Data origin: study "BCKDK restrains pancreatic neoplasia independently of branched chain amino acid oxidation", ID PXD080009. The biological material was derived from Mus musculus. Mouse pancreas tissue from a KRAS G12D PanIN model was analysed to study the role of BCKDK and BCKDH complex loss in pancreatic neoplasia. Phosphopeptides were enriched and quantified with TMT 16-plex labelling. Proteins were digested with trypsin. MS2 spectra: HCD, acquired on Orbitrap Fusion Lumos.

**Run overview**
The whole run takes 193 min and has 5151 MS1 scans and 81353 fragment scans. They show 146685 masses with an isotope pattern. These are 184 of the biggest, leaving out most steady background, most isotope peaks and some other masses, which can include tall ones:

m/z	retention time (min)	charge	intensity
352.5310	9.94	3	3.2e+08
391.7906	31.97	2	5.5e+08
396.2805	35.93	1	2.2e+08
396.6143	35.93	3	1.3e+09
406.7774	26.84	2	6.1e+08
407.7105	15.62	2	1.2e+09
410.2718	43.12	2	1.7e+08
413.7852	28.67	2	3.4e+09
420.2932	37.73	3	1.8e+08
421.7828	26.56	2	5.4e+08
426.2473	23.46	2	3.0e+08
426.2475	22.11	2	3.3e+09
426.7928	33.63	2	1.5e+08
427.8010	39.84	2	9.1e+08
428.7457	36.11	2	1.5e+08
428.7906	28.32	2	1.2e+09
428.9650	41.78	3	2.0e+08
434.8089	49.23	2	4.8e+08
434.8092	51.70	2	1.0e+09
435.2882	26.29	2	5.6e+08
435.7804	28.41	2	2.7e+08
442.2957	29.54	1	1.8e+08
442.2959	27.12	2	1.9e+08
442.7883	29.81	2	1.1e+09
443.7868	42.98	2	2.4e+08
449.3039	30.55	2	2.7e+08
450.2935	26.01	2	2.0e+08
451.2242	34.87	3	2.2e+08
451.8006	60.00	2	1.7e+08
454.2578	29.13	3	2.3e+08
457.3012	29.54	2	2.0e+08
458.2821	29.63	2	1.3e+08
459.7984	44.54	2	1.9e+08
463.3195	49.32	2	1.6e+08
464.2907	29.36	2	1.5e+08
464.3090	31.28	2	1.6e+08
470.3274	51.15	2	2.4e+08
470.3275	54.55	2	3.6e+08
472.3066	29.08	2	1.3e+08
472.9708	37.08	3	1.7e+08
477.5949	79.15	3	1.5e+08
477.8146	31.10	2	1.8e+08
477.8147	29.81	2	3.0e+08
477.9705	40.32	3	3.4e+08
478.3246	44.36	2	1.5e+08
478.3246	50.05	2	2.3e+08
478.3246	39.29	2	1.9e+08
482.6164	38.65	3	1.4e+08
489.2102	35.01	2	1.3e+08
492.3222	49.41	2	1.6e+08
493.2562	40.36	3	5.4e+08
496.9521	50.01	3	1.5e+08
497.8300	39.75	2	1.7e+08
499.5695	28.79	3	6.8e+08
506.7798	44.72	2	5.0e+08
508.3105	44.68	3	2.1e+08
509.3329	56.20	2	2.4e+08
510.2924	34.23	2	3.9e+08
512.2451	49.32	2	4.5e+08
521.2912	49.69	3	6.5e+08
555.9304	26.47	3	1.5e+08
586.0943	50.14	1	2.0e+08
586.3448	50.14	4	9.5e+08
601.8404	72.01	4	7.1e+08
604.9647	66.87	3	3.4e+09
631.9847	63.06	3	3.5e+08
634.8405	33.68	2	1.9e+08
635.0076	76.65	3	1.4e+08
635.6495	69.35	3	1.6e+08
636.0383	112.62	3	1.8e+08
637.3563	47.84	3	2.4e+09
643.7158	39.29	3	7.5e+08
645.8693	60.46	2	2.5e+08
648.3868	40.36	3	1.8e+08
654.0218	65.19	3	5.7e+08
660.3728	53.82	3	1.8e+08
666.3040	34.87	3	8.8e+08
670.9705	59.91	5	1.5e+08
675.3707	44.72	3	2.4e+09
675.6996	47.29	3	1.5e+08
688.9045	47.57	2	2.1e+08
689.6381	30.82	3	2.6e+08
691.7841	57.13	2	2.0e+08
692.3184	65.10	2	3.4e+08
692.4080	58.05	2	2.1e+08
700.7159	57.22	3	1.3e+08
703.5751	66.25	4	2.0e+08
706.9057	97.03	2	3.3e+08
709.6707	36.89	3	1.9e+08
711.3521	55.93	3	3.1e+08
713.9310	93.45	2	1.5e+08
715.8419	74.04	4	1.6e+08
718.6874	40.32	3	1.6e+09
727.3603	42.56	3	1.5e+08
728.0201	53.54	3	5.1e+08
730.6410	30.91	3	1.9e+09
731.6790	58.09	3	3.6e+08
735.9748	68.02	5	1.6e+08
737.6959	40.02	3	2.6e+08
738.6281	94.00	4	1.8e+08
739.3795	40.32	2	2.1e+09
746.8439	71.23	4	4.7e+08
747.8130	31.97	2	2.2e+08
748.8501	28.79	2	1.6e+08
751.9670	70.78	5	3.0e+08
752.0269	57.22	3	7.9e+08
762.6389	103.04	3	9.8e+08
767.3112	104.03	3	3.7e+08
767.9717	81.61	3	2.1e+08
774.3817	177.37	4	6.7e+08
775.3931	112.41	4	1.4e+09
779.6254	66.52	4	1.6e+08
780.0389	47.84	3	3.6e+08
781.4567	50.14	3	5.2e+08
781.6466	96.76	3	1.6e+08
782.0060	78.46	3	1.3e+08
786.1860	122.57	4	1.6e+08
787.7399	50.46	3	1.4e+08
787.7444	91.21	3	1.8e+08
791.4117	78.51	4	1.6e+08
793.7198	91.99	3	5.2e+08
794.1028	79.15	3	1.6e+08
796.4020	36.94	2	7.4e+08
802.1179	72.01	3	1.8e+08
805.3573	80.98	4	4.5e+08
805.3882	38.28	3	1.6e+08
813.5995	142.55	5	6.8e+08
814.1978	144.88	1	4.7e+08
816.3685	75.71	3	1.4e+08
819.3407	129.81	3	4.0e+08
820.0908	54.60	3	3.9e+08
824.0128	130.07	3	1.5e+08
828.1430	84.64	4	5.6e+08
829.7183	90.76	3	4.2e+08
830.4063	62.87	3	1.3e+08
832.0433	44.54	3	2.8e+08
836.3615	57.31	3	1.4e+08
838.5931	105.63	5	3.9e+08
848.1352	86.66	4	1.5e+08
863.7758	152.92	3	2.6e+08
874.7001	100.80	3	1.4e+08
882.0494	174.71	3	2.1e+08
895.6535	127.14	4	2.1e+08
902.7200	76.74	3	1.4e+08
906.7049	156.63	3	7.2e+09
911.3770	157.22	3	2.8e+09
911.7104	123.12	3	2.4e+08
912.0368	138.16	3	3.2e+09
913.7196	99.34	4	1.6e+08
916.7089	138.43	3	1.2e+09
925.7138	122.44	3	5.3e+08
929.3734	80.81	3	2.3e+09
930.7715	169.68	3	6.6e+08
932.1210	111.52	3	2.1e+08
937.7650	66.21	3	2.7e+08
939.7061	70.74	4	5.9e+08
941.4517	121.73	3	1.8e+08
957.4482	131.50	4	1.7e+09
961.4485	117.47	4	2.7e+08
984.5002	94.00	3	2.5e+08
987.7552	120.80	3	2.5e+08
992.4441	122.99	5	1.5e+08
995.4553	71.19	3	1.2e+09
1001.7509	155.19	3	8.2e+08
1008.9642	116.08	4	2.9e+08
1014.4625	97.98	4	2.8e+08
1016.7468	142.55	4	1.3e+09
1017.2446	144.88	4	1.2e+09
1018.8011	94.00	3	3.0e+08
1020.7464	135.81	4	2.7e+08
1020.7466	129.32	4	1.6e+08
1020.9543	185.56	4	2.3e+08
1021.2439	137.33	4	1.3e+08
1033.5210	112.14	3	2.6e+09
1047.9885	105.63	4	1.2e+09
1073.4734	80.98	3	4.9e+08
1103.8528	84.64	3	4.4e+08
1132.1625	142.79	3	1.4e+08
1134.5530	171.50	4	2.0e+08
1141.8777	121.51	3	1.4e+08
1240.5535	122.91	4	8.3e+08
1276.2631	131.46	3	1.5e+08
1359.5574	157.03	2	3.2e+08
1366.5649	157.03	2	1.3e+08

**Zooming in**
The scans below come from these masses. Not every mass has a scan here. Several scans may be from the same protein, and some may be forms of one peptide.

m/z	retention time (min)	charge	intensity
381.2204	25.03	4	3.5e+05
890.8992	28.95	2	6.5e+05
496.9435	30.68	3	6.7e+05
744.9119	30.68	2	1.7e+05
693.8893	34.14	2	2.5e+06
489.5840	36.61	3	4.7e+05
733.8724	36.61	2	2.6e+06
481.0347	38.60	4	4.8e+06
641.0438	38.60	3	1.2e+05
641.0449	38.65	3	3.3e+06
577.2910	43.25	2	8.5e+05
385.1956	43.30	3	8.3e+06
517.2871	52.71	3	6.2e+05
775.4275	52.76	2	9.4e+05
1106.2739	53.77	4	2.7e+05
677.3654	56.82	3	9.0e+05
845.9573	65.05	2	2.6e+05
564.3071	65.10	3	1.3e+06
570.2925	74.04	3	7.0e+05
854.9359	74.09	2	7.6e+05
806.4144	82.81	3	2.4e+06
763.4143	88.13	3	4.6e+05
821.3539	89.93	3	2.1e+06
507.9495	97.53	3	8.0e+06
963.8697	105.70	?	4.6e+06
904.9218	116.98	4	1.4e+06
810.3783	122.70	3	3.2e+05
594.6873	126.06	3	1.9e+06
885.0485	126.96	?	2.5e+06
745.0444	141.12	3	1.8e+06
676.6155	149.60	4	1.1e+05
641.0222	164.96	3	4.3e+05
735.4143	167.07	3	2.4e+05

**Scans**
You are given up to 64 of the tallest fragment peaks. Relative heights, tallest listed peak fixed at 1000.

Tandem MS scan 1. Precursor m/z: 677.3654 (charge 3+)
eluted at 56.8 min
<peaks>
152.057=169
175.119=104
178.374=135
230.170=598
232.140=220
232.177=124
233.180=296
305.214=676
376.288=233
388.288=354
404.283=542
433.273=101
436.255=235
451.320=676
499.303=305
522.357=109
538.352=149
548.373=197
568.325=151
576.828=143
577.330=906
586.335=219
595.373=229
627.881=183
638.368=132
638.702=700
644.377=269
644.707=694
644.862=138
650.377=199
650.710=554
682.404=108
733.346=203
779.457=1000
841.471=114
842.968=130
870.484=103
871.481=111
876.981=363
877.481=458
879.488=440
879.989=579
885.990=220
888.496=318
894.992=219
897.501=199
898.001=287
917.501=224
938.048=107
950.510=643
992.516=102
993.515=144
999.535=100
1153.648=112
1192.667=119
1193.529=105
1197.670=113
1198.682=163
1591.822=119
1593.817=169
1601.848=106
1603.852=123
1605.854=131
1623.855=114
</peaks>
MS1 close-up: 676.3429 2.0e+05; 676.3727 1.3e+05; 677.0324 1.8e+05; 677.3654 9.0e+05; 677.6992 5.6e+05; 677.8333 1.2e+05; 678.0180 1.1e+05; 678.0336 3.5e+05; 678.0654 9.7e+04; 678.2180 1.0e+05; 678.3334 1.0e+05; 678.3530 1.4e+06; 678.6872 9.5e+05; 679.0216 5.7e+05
Candidates:
#1 [+304.2071]-MK[+304.2071]ESS[+79.9663]PSGSK[+304.2071], probability 0.75
#2 [+304.2071]-MK[+304.2071]ES[+79.9663]SPSGSK[+304.2071], probability 0.25
Fragment matches (top candidate):
| m/z | ion |
|---|---|
| 451.320 | y1 |
| 538.352 | y2 |
| 595.373 | y3 |
| 682.404 | y4 |
| 779.457 | y5 |
| 436.255 | b1 |
| 499.303 | b3++ |
| 1153.648 | b5-H3PO4 |
| 577.330 | b5-H3PO4++ |
| 644.707 | p-H3PO4+++ |
| 305.214 | whole tag |

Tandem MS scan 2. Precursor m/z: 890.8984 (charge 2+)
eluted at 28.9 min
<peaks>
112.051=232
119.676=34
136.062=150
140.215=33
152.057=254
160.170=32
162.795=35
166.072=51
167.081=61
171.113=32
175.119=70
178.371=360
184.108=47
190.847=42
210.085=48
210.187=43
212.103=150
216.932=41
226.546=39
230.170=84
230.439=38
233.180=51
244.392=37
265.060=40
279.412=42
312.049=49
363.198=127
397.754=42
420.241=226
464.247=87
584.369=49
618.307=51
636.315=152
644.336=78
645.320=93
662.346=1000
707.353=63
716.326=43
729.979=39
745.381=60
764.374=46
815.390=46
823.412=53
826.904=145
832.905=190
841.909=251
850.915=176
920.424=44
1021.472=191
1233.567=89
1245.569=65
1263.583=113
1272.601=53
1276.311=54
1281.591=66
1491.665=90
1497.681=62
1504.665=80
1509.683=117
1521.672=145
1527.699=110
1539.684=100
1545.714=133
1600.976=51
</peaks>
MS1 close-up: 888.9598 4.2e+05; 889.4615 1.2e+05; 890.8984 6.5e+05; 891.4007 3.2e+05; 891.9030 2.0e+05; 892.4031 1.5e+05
Candidates:
#1 [+304.2071]-DSEAGSST[+79.9663]PTTSTR, probability 0.75
#2 [+304.2071]-DSEAGSS[+79.9663]TPTTSTR, probability 0.15
#3 [+304.2071]-DSEAGS[+79.9663]STPTTSTR, probability 0.10
Fragment matches (top candidate):
| m/z | ion |
|---|---|
| 175.119 | y1 |
| 363.198 | y3 |
| 464.247 | y4 |
| 662.346 | y6 |
| 420.241 | b1 |
| 636.315 | b3 |
| 707.353 | b4 |
| 764.374 | b5 |
| 644.336 | y6-H2O |
| 645.320 | y6-NH3 |
| 745.381 | y7-H3PO4 |
| 1263.583 | y13-H3PO4 |
| 618.307 | b3-H2O |
| 920.424 | b7-H2O |
| 1021.472 | b8-H3PO4 |
| 841.909 | p-H3PO4++ |

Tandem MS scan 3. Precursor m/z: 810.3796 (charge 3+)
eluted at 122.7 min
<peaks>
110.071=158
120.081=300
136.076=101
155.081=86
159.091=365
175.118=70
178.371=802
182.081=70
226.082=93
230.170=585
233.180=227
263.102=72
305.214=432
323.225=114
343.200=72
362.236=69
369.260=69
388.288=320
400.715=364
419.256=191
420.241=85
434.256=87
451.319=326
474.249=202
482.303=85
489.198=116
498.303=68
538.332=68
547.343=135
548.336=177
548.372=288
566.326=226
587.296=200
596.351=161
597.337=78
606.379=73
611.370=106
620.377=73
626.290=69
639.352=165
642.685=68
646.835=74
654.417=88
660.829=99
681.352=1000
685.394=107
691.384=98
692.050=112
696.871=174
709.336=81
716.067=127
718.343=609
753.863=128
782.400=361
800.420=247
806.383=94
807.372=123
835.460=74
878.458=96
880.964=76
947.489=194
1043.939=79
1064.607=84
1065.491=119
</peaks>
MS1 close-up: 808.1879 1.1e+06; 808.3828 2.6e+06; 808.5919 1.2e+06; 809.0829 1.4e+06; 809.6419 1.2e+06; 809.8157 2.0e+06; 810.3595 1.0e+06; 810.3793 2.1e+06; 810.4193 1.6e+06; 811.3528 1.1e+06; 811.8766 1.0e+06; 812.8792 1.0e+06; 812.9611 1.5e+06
Candidates:
#1 [+304.2071]-GSVHDFPEFDANQDAEALY, probability 0.99
Fragment matches:
| m/z | ion |
|---|---|
| 182.081 | y1 |
| 362.236 | b1 |
| 548.336 | b3 |
| 685.394 | b4 |
| 343.200 | b4++ |
| 800.420 | b5 |
| 400.715 | b5++ |
| 947.489 | b6 |
| 474.249 | b6++ |
| 587.296 | b8++ |
| 660.829 | b9++ |
| 718.343 | b10++ |
| 753.863 | b11++ |
| 709.336 | b10-H2O++ |
| 489.198 | int DFPE |
| 110.071 | Imm-H |
| 120.081 | Imm-F |
| 136.076 | Imm-Y |
| 305.214 | whole tag |

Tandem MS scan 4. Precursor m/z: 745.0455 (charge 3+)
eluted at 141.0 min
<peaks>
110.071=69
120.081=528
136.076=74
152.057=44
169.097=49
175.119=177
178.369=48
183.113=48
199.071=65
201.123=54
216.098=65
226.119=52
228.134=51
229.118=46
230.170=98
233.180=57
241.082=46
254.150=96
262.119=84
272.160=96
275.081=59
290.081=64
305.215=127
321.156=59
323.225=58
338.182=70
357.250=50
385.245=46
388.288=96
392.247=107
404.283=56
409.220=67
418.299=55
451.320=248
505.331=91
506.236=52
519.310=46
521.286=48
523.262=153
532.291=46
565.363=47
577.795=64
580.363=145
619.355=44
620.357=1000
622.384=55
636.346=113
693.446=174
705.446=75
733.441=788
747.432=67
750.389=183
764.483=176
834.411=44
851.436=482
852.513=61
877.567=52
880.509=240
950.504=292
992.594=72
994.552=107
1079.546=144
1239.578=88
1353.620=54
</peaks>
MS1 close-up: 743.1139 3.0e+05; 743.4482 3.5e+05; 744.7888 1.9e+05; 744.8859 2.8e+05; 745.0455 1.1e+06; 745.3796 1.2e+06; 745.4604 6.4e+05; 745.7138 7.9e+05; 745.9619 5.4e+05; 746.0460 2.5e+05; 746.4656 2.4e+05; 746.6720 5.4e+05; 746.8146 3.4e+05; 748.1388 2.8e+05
Candidates:
#1 [+304.2071]-SLDLFNC[+57.0215]EVTNLNAYR, probability 0.99
Fragment matches:
| m/z | ion |
|---|---|
| 175.119 | y1 |
| 338.182 | y2 |
| 409.220 | y3 |
| 523.262 | y4 |
| 636.346 | y5 |
| 750.389 | y6 |
| 851.436 | y7 |
| 950.504 | y8 |
| 1079.546 | y9 |
| 1239.578 | y10 |
| 1353.620 | y11 |
| 392.247 | b1 |
| 505.331 | b2 |
| 620.357 | b3 |
| 733.441 | b4 |
| 880.509 | b5 |
| 994.552 | b6 |
| 321.156 | y2-NH3 |
| 506.236 | y4-NH3 |
| 834.411 | y7-NH3 |
| 705.446 | a4 |
| 852.513 | a5 |
| 183.113 | int VT-H2O |
| 201.123 | int VT |
| 216.098 | int TN |
| 228.134 | int NL |
| 229.118 | int LD |
| 262.119 | int FN |
| 275.081 | int NC[+57.0215] |
| 290.081 | int C[+57.0215]E |
| 120.081 | Imm-F |
| 136.076 | Imm-Y |
| 305.215 | whole tag |

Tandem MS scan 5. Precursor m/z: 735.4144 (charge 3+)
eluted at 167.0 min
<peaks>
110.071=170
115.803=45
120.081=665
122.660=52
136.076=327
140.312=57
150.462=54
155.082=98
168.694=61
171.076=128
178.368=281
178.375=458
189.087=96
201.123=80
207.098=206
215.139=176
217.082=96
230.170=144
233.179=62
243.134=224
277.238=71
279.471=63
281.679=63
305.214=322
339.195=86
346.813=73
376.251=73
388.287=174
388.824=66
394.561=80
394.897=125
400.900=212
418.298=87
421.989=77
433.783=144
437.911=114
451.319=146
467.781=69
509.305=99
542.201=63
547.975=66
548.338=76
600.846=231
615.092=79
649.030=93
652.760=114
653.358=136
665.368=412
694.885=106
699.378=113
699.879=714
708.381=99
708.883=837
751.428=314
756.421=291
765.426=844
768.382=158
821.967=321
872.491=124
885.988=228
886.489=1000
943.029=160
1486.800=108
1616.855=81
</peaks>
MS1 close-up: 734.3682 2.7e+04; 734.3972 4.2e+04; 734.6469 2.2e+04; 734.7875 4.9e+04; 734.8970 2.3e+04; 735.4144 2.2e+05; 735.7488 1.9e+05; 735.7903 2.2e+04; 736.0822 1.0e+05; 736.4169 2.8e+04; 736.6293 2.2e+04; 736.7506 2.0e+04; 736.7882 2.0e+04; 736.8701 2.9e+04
Candidates:
#1 [+304.2071]-GFGSDK[+304.2071]ESILELITS, probability 0.99
Fragment matches:
| m/z | ion |
|---|---|
| 207.098 | y2 |
| 509.305 | b2 |
| 653.358 | b4 |
| 768.382 | b5 |
| 600.846 | b6++ |
| 665.368 | b7++ |
| 708.883 | b8++ |
| 765.426 | b9++ |
| 821.967 | b10++ |
| 886.489 | b11++ |
| 943.029 | b12++ |
| 189.087 | y2-H2O |
| 699.879 | b8-H2O++ |
| 756.421 | b9-H2O++ |
| 201.123 | int SI |
| 215.139 | int IT |
| 217.082 | int ES |
| 243.134 | int LE |
| 548.338 | int DK[+304.2071] |
| 120.081 | Imm-F |
| 305.214 | whole tag |

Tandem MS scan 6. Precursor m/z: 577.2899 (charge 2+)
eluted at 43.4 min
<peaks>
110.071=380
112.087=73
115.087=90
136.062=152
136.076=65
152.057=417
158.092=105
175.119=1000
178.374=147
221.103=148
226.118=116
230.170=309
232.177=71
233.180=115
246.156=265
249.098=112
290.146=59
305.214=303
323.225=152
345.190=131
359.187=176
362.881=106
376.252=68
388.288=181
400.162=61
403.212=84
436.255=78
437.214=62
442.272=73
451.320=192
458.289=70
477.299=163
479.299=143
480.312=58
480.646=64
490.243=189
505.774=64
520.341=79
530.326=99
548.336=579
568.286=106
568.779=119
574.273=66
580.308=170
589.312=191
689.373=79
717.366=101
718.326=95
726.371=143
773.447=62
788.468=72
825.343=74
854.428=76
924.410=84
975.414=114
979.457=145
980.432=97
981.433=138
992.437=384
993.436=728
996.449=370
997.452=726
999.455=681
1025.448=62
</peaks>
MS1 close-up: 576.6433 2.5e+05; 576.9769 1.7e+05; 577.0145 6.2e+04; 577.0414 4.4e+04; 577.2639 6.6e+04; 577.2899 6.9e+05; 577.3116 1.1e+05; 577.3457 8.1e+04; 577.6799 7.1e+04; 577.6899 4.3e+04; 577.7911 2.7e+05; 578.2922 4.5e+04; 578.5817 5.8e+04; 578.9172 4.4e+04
Candidates:
#1 [+304.2071]-MGSHFDR, probability 0.95
Fragment matches:
| m/z | ion |
|---|---|
| 175.119 | y1 |
| 290.146 | y2 |
| 437.214 | y3 |
| 574.273 | y4 |
| 718.326 | y6 |
| 436.255 | b1 |
| 580.308 | b3 |
| 717.366 | b4 |
| 359.187 | b4++ |
| 979.457 | b6 |
| 158.092 | y1-NH3 |
| 689.373 | a4 |
| 568.286 | p-H2O++ |
| 568.779 | p-NH3++ |
| 400.162 | int HFD |
| 110.071 | Imm-H |
| 112.087 | Imm-R-NH3 |
| 305.214 | whole tag |

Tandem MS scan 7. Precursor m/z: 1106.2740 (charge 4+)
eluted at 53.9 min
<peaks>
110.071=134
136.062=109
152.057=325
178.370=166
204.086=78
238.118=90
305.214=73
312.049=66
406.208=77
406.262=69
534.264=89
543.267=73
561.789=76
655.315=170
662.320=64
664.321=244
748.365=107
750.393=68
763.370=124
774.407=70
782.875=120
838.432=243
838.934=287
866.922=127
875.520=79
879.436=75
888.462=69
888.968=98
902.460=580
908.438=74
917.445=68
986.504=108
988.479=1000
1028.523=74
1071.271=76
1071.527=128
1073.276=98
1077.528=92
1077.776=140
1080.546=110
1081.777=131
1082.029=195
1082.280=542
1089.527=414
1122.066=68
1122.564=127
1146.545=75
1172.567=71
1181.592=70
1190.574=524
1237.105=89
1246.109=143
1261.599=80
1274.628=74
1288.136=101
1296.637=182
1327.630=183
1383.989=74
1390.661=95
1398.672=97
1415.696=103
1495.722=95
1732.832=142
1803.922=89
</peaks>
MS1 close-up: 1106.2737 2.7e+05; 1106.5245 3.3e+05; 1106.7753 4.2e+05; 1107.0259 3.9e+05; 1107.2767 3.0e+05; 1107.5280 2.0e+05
Candidates:
#1 [+304.2071]-TQSEESRPQSLQQPATSTTETPAS[+79.9663]PAHTTPQTQNTSGR, probability 0.99
Fragment matches:
| m/z | ion |
|---|---|
| 534.264 | y5 |
| 662.320 | y6 |
| 763.370 | y7 |
| 988.479 | y9 |
| 1089.527 | y10 |
| 1190.574 | y11 |
| 1327.630 | y12 |
| 664.321 | y12++ |
| 1398.672 | y13 |
| 1495.722 | y14 |
| 748.365 | y14++ |
| 406.262 | b1 |
| 750.393 | b4 |
| 879.436 | b5 |
| 1122.564 | b7 |
| 561.789 | b7++ |
| 774.407 | b11++ |
| 838.432 | b12++ |
| 1803.922 | b13 |
| 902.460 | b13++ |
| 986.504 | b15++ |
| 1080.546 | b17++ |
| 1181.592 | b19++ |
| 1246.109 | b20++ |
| 1296.637 | b21++ |
| 1172.567 | y11-H2O |
| 655.315 | y12-H2O++ |
| 782.875 | y15-H3PO4++ |
| 1732.832 | y17-H3PO4 |
| 866.922 | y17-H3PO4++ |
| 917.445 | y18-H3PO4++ |
| 1028.523 | b16-NH3++ |
| 1122.066 | b18-H2O++ |
| 1237.105 | b20-H2O++ |
| 1081.777 | p-H3PO4++++ |
| 110.071 | Imm-H |
| 305.214 | whole tag |
| 838.934 | b12++ isotope |
| 1082.029 | p-H3PO4++++ isotope |
| 1082.280 | p-H3PO4++++ 2nd isotope |

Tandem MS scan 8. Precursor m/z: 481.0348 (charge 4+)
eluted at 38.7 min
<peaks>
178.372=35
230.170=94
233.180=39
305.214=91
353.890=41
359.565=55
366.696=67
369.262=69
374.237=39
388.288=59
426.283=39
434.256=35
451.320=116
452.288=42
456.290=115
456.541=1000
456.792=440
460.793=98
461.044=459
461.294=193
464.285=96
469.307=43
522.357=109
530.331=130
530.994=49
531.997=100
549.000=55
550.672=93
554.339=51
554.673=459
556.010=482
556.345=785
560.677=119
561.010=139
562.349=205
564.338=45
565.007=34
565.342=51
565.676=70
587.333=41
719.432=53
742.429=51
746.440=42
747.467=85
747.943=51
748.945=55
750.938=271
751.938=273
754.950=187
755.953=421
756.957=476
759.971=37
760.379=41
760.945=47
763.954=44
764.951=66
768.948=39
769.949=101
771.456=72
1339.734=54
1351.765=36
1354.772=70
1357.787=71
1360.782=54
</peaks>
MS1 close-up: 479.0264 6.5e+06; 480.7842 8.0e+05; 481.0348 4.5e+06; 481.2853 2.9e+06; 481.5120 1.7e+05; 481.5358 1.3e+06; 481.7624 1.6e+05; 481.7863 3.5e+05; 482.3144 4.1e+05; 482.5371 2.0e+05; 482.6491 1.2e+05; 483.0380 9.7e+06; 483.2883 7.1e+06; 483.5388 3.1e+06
Candidates:
#1 [+304.2071]-K[+304.2071]NS[+79.9663]RPQAK[+304.2071], probability 0.99
Fragment matches:
| m/z | ion |
|---|---|
| 451.320 | y1 |
| 522.357 | y2 |
| 747.467 | y4 |
| 374.237 | y4++ |
| 452.288 | y5++ |
| 369.262 | b1++ |
| 426.283 | b2++ |
| 460.793 | b3-H3PO4++ |
| 456.541 | p-H3PO4++++ |
| 305.214 | whole tag |
| 456.792 | p-H3PO4++++ isotope |

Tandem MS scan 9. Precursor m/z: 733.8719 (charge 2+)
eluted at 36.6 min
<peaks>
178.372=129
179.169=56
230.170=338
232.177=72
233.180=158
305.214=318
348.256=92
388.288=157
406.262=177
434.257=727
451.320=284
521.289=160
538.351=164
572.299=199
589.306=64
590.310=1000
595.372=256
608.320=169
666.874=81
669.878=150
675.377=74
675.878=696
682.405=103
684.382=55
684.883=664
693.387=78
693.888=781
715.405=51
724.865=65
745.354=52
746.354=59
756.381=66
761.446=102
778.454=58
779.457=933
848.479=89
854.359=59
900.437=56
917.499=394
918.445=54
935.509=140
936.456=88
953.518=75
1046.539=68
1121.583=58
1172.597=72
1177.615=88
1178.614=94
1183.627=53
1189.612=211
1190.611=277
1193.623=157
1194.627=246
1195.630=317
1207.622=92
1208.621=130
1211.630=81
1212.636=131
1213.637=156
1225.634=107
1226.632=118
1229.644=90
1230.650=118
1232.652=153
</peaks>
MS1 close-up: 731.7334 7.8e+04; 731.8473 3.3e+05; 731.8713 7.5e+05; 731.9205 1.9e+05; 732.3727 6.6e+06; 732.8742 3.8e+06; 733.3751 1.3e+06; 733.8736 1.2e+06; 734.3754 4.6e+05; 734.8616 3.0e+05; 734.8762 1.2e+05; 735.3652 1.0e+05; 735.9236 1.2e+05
Candidates:
#1 [+304.2071]-ESS[+79.9663]PSGSK[+304.2071], probability 0.99
Fragment matches:
| m/z | ion |
|---|---|
| 451.320 | y1 |
| 538.351 | y2 |
| 595.372 | y3 |
| 682.405 | y4 |
| 779.457 | y5 |
| 434.257 | b1 |
| 521.289 | b2 |
| 761.446 | y5-H2O |
| 848.479 | y6-H3PO4 |
| 935.509 | y7-H3PO4 |
| 590.310 | b3-H3PO4 |
| 854.359 | b5-H2O |
| 918.445 | b7-H3PO4 |
| 406.262 | a1 |
| 684.883 | p-H3PO4++ |
| 724.865 | p-H2O++ |
| 305.214 | whole tag |

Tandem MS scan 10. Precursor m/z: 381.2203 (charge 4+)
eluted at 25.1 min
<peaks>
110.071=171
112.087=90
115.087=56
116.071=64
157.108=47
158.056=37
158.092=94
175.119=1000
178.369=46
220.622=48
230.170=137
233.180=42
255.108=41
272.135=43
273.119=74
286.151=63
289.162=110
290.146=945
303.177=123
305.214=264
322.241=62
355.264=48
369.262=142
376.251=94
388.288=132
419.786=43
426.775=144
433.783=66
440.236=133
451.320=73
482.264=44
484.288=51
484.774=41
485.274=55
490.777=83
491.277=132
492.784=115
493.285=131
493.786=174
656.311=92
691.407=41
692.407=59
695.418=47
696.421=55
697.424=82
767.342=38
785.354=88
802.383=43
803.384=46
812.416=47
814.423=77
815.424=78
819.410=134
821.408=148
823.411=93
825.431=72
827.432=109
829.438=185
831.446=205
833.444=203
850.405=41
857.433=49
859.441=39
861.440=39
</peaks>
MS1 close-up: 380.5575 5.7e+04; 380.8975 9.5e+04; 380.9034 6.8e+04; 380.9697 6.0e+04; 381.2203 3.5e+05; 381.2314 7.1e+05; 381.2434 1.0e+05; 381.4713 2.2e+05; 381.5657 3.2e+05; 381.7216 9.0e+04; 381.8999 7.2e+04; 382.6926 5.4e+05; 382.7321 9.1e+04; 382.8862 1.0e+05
Candidates:
#1 [+304.2071]-K[+304.2071]ESEHQR, probability 0.99
Fragment matches:
| m/z | ion |
|---|---|
| 175.119 | y1 |
| 303.177 | y2 |
| 440.236 | y3 |
| 220.622 | y3++ |
| 656.311 | y5 |
| 785.354 | y6 |
| 369.262 | b1++ |
| 433.783 | b2++ |
| 157.108 | y1-H2O |
| 158.092 | y1-NH3 |
| 286.151 | y2-NH3 |
| 767.342 | y6-H2O |
| 110.071 | Imm-H |
| 112.087 | Imm-R-NH3 |
| 305.214 | whole tag |

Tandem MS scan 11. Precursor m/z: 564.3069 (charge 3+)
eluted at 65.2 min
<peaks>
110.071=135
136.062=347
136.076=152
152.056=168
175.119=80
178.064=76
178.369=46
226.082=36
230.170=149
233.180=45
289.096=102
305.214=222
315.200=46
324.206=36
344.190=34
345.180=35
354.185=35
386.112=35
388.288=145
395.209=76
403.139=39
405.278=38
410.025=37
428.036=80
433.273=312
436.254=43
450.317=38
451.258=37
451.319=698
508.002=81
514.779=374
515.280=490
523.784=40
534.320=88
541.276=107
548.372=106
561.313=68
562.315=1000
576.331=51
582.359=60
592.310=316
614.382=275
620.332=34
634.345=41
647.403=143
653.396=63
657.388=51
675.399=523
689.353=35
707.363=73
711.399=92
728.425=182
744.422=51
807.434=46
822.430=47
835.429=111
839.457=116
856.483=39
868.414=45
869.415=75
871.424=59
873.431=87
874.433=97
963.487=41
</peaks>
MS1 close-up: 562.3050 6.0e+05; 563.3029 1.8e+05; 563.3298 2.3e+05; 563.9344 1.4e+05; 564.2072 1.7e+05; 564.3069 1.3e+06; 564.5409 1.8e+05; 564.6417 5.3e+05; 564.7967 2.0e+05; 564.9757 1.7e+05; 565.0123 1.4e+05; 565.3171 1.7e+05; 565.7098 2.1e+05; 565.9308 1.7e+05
Candidates:
#1 [+304.2071]-QEIC[+57.0215]QNYK[+304.2071], probability 0.99
Fragment matches:
| m/z | ion |
|---|---|
| 451.319 | y1 |
| 614.382 | y2 |
| 728.425 | y3 |
| 856.483 | y4 |
| 433.273 | b1 |
| 562.315 | b2 |
| 675.399 | b3 |
| 835.429 | b4 |
| 963.487 | b5 |
| 711.399 | y3-NH3 |
| 839.457 | y4-NH3 |
| 657.388 | b3-H2O |
| 405.278 | a1 |
| 534.320 | a2 |
| 647.403 | a3 |
| 807.434 | a4 |
| 289.096 | int C[+57.0215]Q |
| 403.139 | int C[+57.0215]QN |
| 136.076 | Imm-Y |
| 305.214 | whole tag |

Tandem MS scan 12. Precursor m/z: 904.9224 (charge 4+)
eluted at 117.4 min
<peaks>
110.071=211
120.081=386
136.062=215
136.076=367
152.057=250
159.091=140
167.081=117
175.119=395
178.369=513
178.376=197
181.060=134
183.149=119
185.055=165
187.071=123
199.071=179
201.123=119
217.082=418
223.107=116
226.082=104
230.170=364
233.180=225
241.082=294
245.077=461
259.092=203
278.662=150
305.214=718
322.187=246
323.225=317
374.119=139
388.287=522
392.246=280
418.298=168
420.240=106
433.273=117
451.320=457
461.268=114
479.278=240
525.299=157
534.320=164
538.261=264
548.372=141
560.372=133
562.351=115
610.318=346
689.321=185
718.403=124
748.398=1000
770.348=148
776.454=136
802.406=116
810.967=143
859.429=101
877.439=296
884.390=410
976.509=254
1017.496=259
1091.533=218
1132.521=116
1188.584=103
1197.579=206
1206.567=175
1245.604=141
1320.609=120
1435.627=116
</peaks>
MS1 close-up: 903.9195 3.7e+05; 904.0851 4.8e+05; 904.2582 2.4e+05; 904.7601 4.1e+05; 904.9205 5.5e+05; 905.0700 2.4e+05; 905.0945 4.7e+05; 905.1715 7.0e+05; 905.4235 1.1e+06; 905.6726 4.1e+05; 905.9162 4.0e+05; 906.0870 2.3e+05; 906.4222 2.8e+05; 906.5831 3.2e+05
Candidates:
#1 [+304.2071]-SSMC[+57.0215]NLQPLGQDRNS[+79.9663]LADLDSQLQEQER, probability 0.90
Fragment matches:
| m/z | ion |
|---|---|
| 175.119 | y1 |
| 689.321 | y5 |
| 802.406 | y6 |
| 1017.496 | y8 |
| 1132.521 | y9 |
| 1245.604 | y10 |
| 392.246 | b1 |
| 479.278 | b2 |
| 610.318 | b3 |
| 770.348 | b4 |
| 884.390 | b5 |
| 1197.579 | y21-H3PO4++ |
| 461.268 | b2-H2O |
| 305.214 | whole tag |

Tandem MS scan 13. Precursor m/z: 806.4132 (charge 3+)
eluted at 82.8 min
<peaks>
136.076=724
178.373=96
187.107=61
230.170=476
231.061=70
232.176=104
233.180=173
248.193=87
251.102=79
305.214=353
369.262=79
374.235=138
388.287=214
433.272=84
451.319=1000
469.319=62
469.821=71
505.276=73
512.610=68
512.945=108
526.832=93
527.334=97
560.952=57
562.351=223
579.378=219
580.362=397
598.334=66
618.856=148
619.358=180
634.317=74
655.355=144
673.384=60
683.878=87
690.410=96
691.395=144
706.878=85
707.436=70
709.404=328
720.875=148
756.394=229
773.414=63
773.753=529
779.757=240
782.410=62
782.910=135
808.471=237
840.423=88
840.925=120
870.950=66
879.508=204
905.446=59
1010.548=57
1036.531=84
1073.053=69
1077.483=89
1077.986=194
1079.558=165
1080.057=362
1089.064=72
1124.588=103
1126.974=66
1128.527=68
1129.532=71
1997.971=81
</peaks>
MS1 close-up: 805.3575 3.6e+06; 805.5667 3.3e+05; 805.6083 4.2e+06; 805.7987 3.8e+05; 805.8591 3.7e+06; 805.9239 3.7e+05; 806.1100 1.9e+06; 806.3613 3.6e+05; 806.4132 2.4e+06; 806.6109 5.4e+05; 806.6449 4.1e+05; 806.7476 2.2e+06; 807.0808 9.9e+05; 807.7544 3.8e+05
Candidates:
#1 [+304.2071]-S[+79.9663]MEK[+304.2071]ENMAVEEK[+304.2071], probability 0.99
Fragment matches:
| m/z | ion |
|---|---|
| 451.319 | y1 |
| 580.362 | y2 |
| 709.404 | y3 |
| 808.471 | y4 |
| 879.508 | y5 |
| 1010.548 | y6 |
| 1124.588 | y7 |
| 562.351 | y2-H2O |
| 691.395 | y3-H2O |
| 505.276 | b2-H3PO4 |
| 634.317 | b3-H3PO4 |
| 598.334 | b5-H3PO4++ |
| 655.355 | b6-H3PO4++ |
| 720.875 | b7-H3PO4++ |
| 756.394 | b8-H3PO4++ |
| 773.753 | p-H3PO4+++ |
| 305.214 | whole tag |

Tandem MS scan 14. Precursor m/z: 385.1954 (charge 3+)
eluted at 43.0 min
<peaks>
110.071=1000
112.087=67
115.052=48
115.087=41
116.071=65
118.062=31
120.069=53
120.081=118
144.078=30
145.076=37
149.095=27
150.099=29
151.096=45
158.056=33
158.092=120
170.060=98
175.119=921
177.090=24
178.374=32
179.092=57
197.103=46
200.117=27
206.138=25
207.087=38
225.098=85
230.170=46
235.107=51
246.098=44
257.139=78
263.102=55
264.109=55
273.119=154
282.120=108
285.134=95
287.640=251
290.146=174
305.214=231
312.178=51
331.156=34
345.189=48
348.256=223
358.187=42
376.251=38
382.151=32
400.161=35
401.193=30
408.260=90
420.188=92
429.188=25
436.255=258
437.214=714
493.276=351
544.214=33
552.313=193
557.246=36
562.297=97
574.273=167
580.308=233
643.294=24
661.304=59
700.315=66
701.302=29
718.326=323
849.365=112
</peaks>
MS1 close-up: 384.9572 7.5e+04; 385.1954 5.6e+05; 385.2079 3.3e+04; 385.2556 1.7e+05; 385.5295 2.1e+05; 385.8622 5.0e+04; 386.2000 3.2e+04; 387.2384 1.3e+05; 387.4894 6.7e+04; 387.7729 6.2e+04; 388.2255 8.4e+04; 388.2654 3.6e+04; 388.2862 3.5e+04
The same neutral mass as scan 6, at another charge and at about the same time. Shared peaks include scan 6's b1, b3, y1, y2, y3, y4 and y6.
Candidates:
#1 [+304.2071]-MGSHFDR, probability 0.99
Fragment matches:
| m/z | ion |
|---|---|
| 175.119 | y1 |
| 290.146 | y2 |
| 437.214 | y3 |
| 574.273 | y4 |
| 287.640 | y4++ |
| 661.304 | y5 |
| 331.156 | y5++ |
| 718.326 | y6 |
| 436.255 | b1 |
| 493.276 | b2 |
| 580.308 | b3 |
| 158.092 | y1-NH3 |
| 273.119 | y2-NH3 |
| 420.188 | y3-NH3 |
| 557.246 | y4-NH3 |
| 643.294 | y5-H2O |
| 700.315 | y6-H2O |
| 701.302 | y6-NH3 |
| 562.297 | b3-H2O |
| 408.260 | a1 |
| 552.313 | a3 |
| 197.103 | int SH-CO |
| 207.087 | int SH-H2O |
| 225.098 | int SH |
| 235.107 | int FD-CO |
| 257.139 | int HF-CO |
| 263.102 | int FD |
| 264.109 | int GSH-H2O |
| 282.120 | int GSH |
| 285.134 | int HF |
| 400.161 | int HFD |
| 429.188 | int GSHF |
| 110.071 | Imm-H |
| 112.087 | Imm-R-NH3 |
| 120.081 | Imm-F |
| 305.214 | whole tag |

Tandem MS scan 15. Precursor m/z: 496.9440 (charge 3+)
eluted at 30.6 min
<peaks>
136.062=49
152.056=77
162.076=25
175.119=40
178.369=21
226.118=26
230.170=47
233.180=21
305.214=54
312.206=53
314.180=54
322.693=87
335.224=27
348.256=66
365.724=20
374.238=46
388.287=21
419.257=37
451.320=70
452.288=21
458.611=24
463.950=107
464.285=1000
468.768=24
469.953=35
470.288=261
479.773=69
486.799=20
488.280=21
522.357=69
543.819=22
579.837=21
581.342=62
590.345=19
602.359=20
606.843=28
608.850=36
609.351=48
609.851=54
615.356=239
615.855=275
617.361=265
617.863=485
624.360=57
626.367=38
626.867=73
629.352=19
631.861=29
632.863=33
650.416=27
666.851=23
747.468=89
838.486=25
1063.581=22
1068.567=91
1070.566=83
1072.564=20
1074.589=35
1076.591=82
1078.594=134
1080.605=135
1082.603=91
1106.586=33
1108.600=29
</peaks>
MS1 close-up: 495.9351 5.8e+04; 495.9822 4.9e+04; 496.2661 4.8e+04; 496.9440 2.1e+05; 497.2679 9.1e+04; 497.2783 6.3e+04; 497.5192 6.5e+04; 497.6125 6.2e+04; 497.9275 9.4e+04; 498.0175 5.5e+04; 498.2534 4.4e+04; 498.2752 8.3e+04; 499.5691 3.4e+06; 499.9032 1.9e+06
Against scan 8, this peptide measures about 432.30 Da lighter. Shared peaks include that scan's y1, y2, y4, y4++ and y5++.
Candidates:
#1 [+304.2071]-NS[+79.9663]RPQAK[+304.2071], probability 0.99
Fragment matches:
| m/z | ion |
|---|---|
| 451.320 | y1 |
| 522.357 | y2 |
| 650.416 | y3 |
| 747.468 | y4 |
| 374.238 | y4++ |
| 452.288 | y5++ |
| 1070.566 | y6 |
| 419.257 | b1 |
| 365.724 | y4-NH3++ |
| 486.799 | y6-H3PO4++ |
| 488.280 | b2-H3PO4 |
| 322.693 | b3-H3PO4++ |
| 464.285 | p-H3PO4+++ |
| 305.214 | whole tag |

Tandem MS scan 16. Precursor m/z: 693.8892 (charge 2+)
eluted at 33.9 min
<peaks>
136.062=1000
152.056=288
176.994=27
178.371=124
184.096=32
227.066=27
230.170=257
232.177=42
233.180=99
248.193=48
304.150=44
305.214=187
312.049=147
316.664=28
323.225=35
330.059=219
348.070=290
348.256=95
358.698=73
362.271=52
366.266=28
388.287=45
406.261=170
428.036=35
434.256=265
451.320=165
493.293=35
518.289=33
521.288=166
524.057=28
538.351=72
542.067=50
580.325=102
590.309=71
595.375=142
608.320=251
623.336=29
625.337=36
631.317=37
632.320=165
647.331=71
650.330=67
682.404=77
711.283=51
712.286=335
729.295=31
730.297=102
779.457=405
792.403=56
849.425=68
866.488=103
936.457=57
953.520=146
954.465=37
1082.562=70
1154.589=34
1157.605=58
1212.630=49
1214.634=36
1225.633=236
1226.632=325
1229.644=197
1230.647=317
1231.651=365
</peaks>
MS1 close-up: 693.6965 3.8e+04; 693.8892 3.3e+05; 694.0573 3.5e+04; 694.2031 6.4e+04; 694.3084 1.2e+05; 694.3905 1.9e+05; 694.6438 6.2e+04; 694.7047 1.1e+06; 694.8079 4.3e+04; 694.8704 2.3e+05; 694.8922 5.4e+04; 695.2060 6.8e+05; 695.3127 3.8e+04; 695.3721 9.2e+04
Compared with scan 9, this peptide measures about 79.97 Da lighter. The peaks in common include scan 9's b1, b2, y1, y2, y3, y4 and y5.
Candidates:
#1 [+304.2071]-ESSPSGSK[+304.2071], probability 0.99
Fragment matches:
| m/z | ion |
|---|---|
| 451.320 | y1 |
| 538.351 | y2 |
| 595.375 | y3 |
| 682.404 | y4 |
| 779.457 | y5 |
| 866.488 | y6 |
| 953.520 | y7 |
| 434.256 | b1 |
| 521.288 | b2 |
| 608.320 | b3 |
| 792.403 | b5 |
| 849.425 | b6 |
| 936.457 | b7 |
| 590.309 | b3-H2O |
| 406.261 | a1 |
| 493.293 | a2 |
| 580.325 | a3 |
| 305.214 | whole tag |

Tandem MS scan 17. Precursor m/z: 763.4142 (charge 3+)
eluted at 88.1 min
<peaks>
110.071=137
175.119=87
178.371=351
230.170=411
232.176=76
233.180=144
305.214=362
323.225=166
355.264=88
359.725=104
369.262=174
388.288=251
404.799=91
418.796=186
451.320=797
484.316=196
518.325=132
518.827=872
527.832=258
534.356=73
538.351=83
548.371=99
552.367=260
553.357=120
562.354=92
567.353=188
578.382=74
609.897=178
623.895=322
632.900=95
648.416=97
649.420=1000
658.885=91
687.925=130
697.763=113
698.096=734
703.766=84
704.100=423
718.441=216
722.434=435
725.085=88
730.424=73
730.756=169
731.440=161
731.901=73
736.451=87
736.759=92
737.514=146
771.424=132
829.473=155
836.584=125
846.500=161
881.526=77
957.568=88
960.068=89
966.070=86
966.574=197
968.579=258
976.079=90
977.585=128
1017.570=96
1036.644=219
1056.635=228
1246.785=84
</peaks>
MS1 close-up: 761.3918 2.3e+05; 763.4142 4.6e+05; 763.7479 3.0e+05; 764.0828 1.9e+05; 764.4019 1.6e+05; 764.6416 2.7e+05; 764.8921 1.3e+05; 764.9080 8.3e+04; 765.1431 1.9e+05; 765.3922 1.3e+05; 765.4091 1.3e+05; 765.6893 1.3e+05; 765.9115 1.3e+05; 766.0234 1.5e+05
Candidates:
#1 [+304.2071]-K[+304.2071]VMS[+79.9663]PLQS[+79.9663]PTK[+304.2071], probability 0.99
Fragment matches:
| m/z | ion |
|---|---|
| 451.320 | y1 |
| 552.367 | y2 |
| 649.420 | y3 |
| 737.514 | b1 |
| 369.262 | b1++ |
| 836.584 | b2 |
| 418.796 | b2++ |
| 484.316 | b3++ |
| 534.356 | y2-H2O |
| 718.441 | y4-H3PO4 |
| 359.725 | y4-H3PO4++ |
| 846.500 | y5-H3PO4 |
| 1056.635 | y7-H3PO4 |
| 1036.644 | b4-H3PO4 |
| 518.827 | b4-H3PO4++ |
| 567.353 | b5-H3PO4++ |
| 1246.785 | b6-H3PO4 |
| 623.895 | b6-H3PO4++ |
| 687.925 | b7-H3PO4++ |
| 771.424 | b8-H3PO4++ |
| 730.756 | p-H3PO4+++ |
| 305.214 | whole tag |

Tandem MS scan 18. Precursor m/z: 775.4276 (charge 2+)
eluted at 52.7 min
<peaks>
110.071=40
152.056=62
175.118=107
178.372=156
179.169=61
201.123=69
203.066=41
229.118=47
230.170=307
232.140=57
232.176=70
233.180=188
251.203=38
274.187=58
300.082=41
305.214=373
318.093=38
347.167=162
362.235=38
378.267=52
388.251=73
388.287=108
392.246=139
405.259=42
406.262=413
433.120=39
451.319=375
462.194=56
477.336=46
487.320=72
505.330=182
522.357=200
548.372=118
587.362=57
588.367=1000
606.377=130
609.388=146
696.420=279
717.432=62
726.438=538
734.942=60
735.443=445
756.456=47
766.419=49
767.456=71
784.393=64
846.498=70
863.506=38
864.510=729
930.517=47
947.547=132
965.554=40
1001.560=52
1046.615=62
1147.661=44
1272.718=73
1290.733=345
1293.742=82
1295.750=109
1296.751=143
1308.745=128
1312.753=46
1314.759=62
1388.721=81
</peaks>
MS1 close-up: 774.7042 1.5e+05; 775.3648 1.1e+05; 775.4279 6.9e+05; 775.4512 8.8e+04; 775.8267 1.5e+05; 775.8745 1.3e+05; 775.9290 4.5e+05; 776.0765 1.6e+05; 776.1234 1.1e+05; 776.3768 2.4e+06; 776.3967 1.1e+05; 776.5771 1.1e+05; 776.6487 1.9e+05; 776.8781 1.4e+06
Candidates:
#1 [+304.2071]-TVT[+79.9663]PASSAK[+304.2071], probability 0.99
Fragment matches:
| m/z | ion |
|---|---|
| 451.319 | y1 |
| 522.357 | y2 |
| 609.388 | y3 |
| 696.420 | y4 |
| 767.456 | y5 |
| 864.510 | y6 |
| 406.262 | b1 |
| 505.330 | b2 |
| 846.498 | y6-H2O |
| 947.547 | y7-H3PO4 |
| 1046.615 | y8-H3PO4 |
| 487.320 | b2-H2O |
| 588.367 | b3-H3PO4 |
| 756.456 | b5-H3PO4 |
| 930.517 | b7-H3PO4 |
| 1001.560 | b8-H3PO4 |
| 378.267 | a1 |
| 477.336 | a2 |
| 726.438 | p-H3PO4++ |
| 766.419 | p-H2O++ |
| 305.214 | whole tag |

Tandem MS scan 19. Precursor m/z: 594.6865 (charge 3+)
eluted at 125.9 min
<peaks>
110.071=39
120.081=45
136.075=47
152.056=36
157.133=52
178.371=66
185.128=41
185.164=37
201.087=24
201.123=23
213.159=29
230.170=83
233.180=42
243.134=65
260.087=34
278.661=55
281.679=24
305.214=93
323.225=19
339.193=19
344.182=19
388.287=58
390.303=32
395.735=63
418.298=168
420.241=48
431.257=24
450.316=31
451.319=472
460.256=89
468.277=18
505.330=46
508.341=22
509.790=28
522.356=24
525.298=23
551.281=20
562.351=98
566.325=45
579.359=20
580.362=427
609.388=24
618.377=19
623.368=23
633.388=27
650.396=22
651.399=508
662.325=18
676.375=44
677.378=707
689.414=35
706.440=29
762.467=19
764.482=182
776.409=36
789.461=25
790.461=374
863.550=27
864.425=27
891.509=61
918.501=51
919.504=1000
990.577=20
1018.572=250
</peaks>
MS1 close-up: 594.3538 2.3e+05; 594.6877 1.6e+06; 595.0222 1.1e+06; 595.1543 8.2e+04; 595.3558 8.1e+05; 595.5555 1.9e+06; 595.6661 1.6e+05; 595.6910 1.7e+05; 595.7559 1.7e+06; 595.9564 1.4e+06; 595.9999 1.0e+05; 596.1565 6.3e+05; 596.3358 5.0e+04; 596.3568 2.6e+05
Candidates:
#1 [+304.2071]-ISGDLEVLAEK[+304.2071], probability 0.99
Fragment matches:
| m/z | ion |
|---|---|
| 451.319 | y1 |
| 580.362 | y2 |
| 651.399 | y3 |
| 764.482 | y4 |
| 863.550 | y5 |
| 418.298 | b1 |
| 505.330 | b2 |
| 562.351 | b3 |
| 677.378 | b4 |
| 790.461 | b5 |
| 919.504 | b6 |
| 1018.572 | b7 |
| 281.679 | y2-H2O++ |
| 633.388 | y3-H2O |
| 390.303 | a1 |
| 762.467 | a5 |
| 891.509 | a6 |
| 990.577 | a7 |
| 157.133 | int LA-CO |
| 185.128 | int LA |
| 185.164 | int VL-CO |
| 201.087 | int AE |
| 213.159 | int VL |
| 243.134 | int LE |
| 260.087 | int SGD |
| 305.214 | whole tag |

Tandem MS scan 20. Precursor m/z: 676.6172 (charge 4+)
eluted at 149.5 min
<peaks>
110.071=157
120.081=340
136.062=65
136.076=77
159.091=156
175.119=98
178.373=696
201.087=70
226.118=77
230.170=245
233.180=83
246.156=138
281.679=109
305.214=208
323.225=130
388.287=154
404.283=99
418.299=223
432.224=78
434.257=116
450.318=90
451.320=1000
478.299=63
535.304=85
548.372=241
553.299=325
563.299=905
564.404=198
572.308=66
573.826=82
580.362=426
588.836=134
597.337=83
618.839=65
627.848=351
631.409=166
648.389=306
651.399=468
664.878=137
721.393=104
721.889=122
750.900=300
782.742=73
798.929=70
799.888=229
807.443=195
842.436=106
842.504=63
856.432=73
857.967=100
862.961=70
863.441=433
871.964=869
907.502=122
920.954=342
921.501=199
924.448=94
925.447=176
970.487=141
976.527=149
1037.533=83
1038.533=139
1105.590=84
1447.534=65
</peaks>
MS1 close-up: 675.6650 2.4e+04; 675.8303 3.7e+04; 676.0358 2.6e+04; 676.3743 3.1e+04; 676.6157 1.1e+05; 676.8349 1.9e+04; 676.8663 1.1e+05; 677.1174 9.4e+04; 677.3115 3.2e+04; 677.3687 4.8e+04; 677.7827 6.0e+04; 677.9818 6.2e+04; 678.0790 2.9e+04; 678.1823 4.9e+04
Relative to scan 19, this peptide measures about 921.40 Da heavier. The peaks in common include scan 19's b1, y1, y2 and y3.
Candidates:
#1 [+304.2071]-LELSENRIS[+79.9663]GDLEVLAEK[+304.2071], probability 0.75
#2 [+304.2071]-LELS[+79.9663]ENRISGDLEVLAEK[+304.2071], probability 0.25
Fragment matches (top candidate):
| m/z | ion |
|---|---|
| 451.320 | y1 |
| 580.362 | y2 |
| 651.399 | y3 |
| 418.299 | b1 |
| 573.826 | b7++ |
| 799.888 | b11++ |
| 856.432 | b12++ |
| 920.954 | b13++ |
| 970.487 | b14++ |
| 281.679 | y2-H2O++ |
| 664.878 | b9-H3PO4++ |
| 750.900 | b11-H3PO4++ |
| 807.443 | b12-H3PO4++ |
| 871.964 | b13-H3PO4++ |
| 921.501 | b14-H3PO4++ |
| 305.214 | whole tag |

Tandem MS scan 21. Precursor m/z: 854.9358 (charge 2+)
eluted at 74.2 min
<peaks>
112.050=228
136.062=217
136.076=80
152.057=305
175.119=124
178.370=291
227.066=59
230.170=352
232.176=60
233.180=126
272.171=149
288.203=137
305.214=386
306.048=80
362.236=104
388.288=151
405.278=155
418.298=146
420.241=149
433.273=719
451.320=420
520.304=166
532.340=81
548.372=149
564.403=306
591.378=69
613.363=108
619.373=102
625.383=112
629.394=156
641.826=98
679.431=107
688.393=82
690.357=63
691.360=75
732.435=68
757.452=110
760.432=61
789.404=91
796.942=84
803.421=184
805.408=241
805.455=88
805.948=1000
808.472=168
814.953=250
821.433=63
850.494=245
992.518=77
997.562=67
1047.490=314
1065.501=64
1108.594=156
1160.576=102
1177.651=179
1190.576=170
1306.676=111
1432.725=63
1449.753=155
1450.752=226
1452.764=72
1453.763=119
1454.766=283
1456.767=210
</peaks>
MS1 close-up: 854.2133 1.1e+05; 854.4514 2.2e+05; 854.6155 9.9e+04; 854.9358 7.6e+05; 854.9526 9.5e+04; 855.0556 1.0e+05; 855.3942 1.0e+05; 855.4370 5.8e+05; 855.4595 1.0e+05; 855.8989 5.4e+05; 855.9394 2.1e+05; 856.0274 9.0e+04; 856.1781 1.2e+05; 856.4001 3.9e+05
Candidates:
#1 [+304.2071]-GASVS[+79.9663]DEDLK[+304.2071], probability 0.99
Fragment matches:
| m/z | ion |
|---|---|
| 451.320 | y1 |
| 564.403 | y2 |
| 679.431 | y3 |
| 808.472 | y4 |
| 362.236 | b1 |
| 433.273 | b2 |
| 520.304 | b3 |
| 619.373 | b4 |
| 992.518 | y6-H3PO4 |
| 688.393 | b5-H3PO4 |
| 803.421 | b6-H3PO4 |
| 1047.490 | b8-H3PO4 |
| 1160.576 | b9-H3PO4 |
| 405.278 | a2 |
| 591.378 | a4 |
| 805.948 | p-H3PO4++ |
| 305.214 | whole tag |

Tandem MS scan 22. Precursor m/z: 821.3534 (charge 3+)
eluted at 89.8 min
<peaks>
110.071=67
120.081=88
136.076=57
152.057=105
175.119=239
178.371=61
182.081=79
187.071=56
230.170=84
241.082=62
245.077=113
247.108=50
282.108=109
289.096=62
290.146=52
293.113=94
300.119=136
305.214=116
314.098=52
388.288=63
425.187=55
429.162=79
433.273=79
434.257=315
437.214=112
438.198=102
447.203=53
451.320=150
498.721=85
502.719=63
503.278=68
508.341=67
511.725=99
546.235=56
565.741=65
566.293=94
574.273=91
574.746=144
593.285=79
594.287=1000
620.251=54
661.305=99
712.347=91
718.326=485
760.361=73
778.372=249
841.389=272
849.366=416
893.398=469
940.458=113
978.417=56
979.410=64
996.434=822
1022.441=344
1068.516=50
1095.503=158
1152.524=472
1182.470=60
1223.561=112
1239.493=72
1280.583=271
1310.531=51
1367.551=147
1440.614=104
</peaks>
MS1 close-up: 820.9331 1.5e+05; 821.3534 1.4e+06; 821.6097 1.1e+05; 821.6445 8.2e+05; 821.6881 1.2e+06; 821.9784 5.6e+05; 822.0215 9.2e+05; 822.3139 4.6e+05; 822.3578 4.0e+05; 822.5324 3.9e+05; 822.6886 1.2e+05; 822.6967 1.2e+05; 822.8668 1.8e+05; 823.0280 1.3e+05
Relative to scan 6, this peptide measures about 1308.47 Da heavier. Shared peaks include that scan's y1, y2, y3, y4 and y6.
Candidates:
#1 [+304.2071]-EC[+57.0215]PSDEC[+57.0215]GAGVFMGSHFDR, probability 0.99
Fragment matches:
| m/z | ion |
|---|---|
| 175.119 | y1 |
| 290.146 | y2 |
| 437.214 | y3 |
| 574.273 | y4 |
| 661.305 | y5 |
| 718.326 | y6 |
| 849.366 | y7 |
| 425.187 | y7++ |
| 996.434 | y8 |
| 498.721 | y8++ |
| 1095.503 | y9 |
| 1152.524 | y10 |
| 1223.561 | y11 |
| 1280.583 | y12 |
| 1440.614 | y13 |
| 434.257 | b1 |
| 594.287 | b2 |
| 778.372 | b4 |
| 893.398 | b5 |
| 1022.441 | b6 |
| 1182.470 | b7 |
| 1239.493 | b8 |
| 1310.531 | b9 |
| 1367.551 | b10 |
| 978.417 | y8-H2O |
| 979.410 | y8-NH3 |
| 760.361 | b4-H2O |
| 566.293 | a2 |
| 245.077 | int DE |
| 282.108 | int PSD-H2O |
| 289.096 | int C[+57.0215]GA |
| 300.119 | int PSD |
| 429.162 | int PSDE |
| 110.071 | Imm-H |
| 120.081 | Imm-F |
| 305.214 | whole tag |

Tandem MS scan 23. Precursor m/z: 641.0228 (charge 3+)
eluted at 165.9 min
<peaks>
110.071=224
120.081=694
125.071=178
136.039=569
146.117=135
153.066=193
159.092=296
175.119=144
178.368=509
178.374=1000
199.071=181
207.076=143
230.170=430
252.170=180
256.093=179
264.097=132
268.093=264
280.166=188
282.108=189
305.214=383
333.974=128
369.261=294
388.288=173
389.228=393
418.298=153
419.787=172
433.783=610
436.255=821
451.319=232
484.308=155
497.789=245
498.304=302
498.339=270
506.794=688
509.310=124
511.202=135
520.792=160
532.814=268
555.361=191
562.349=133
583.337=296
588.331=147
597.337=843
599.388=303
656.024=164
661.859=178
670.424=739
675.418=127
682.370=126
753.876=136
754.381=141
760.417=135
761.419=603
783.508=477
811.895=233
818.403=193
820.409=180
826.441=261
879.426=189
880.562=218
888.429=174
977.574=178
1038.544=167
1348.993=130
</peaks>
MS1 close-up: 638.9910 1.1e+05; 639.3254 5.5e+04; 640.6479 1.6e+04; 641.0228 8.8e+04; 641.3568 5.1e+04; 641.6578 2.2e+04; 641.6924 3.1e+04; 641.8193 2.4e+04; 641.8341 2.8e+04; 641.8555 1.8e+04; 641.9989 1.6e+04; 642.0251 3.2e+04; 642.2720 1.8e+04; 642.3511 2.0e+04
Candidates:
#1 [+304.2071]-MPLDLS[+79.9663]PLATPIIR, probability 0.99
Fragment matches:
| m/z | ion |
|---|---|
| 175.119 | y1 |
| 498.339 | y4 |
| 599.388 | y5 |
| 670.424 | y6 |
| 783.508 | y7 |
| 880.562 | y8 |
| 436.255 | b1 |
| 761.419 | b4 |
| 305.214 | whole tag |

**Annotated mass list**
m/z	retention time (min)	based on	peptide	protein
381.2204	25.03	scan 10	[+304.2071]-K[+304.2071]ESEHQR	Chchd3
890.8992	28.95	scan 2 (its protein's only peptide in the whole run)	[+304.2071]-DSEAGSST[+79.9663]PTTSTR (site uncertain)	Smarca4 (rests on one peptide)
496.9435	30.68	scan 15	[+304.2071]-NS[+79.9663]RPQAK[+304.2071]	Ccdc9
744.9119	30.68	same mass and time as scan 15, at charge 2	[+304.2071]-NS[+79.9663]RPQAK[+304.2071]	Ccdc9
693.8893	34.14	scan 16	[+304.2071]-ESSPSGSK[+304.2071]	Chchd3
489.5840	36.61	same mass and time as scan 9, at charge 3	[+304.2071]-ESS[+79.9663]PSGSK[+304.2071]	Chchd3
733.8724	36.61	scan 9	[+304.2071]-ESS[+79.9663]PSGSK[+304.2071]	Chchd3
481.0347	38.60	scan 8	[+304.2071]-K[+304.2071]NS[+79.9663]RPQAK[+304.2071]	Ccdc9
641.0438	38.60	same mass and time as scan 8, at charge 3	[+304.2071]-K[+304.2071]NS[+79.9663]RPQAK[+304.2071]	Ccdc9
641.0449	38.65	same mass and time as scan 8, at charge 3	[+304.2071]-K[+304.2071]NS[+79.9663]RPQAK[+304.2071]	Ccdc9
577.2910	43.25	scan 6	[+304.2071]-MGSHFDR	Rps27a
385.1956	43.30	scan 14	[+304.2071]-MGSHFDR	Rps27a
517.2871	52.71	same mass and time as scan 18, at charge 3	[+304.2071]-TVT[+79.9663]PASSAK[+304.2071]	Dpysl2
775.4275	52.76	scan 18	[+304.2071]-TVT[+79.9663]PASSAK[+304.2071]	Dpysl2
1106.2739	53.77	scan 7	[+304.2071]-TQSEESRPQSLQQPATSTTETPAS[+79.9663]PAHTTPQTQNTSGR	Atf2
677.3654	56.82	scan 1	[+304.2071]-MK[+304.2071]ESS[+79.9663]PSGSK[+304.2071] (site uncertain)	Chchd3
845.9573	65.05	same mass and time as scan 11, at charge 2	[+304.2071]-QEIC[+57.0215]QNYK[+304.2071]	Anxa6
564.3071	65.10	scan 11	[+304.2071]-QEIC[+57.0215]QNYK[+304.2071]	Anxa6
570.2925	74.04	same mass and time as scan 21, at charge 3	[+304.2071]-GASVS[+79.9663]DEDLK[+304.2071]	Chchd3
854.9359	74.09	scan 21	[+304.2071]-GASVS[+79.9663]DEDLK[+304.2071]	Chchd3
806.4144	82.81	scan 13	[+304.2071]-S[+79.9663]MEK[+304.2071]ENMAVEEK[+304.2071]	Ccdc9
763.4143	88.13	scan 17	[+304.2071]-K[+304.2071]VMS[+79.9663]PLQS[+79.9663]PTK[+304.2071]	Plekha7 (or a close relative)
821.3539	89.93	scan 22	[+304.2071]-EC[+57.0215]PSDEC[+57.0215]GAGVFMGSHFDR	Rps27a
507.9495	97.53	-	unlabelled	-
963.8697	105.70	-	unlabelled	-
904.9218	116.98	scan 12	[+304.2071]-SSMC[+57.0215]NLQPLGQDRNS[+79.9663]LADLDSQLQEQER	Plekha7 (or a close relative)
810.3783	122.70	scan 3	[+304.2071]-GSVHDFPEFDANQDAEALY	Anxa6
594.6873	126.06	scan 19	[+304.2071]-ISGDLEVLAEK[+304.2071]	Anp32a (or a close relative)
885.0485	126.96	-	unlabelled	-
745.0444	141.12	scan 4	[+304.2071]-SLDLFNC[+57.0215]EVTNLNAYR	Anp32a
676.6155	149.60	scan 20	[+304.2071]-LELSENRIS[+79.9663]GDLEVLAEK[+304.2071] (site uncertain)	Anp32a (or a close relative)
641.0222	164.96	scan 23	[+304.2071]-MPLDLS[+79.9663]PLATPIIR	Atf2
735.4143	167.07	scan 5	[+304.2071]-GFGSDK[+304.2071]ESILELITS	Anxa6

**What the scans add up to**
- Scans 1, 9, 10, 16 and 21: 4 peptides of MICOS complex subunit Mic19 (Chchd3, Q9CRB9). These scans cover residues 36-45, 54-63 and 77-83 of its 227 residues.
- Scans 3, 5 and 11: 3 peptides of Annexin A6 (Anxa6, P14824). These scans cover residues 12-30, 35-49 and 56-63 of its 673 residues.
- Scans 4, 19 and 20: 3 peptides of Acidic leucine-rich nuclear phosphoprotein 32 family member A (Anp32a, O35381). These scans cover residues 69-86 and 117-132 of its 247 residues. 2 of the peptides could also come from a close relative.
- Scans 6, 14 and 22: 2 peptides of Ubiquitin-ribosomal protein eS31 fusion protein (Rps27a, P62983). These scans cover residues 120-138 of its 156 residues.
- Scans 7 and 23: 2 peptides of Cyclic AMP-dependent transcription factor ATF-2 (Atf2, P16951). These scans cover residues 89-102 and 287-324 of its 487 residues.
- Scans 8, 13 and 15: 3 peptides of Coiled-coil domain-containing protein 9 (Ccdc9, Q8VC31). These scans cover residues 60-71 and 346-353 of its 543 residues.
- Scans 12 and 17: 2 peptides of Isoform 2 of Pleckstrin homology domain-containing family A member 7 (Plekha7, Q3UIL6-2). These scans cover residues 897-907 and 1212-1239 of its 1266 residues. Each could also come from a close relative.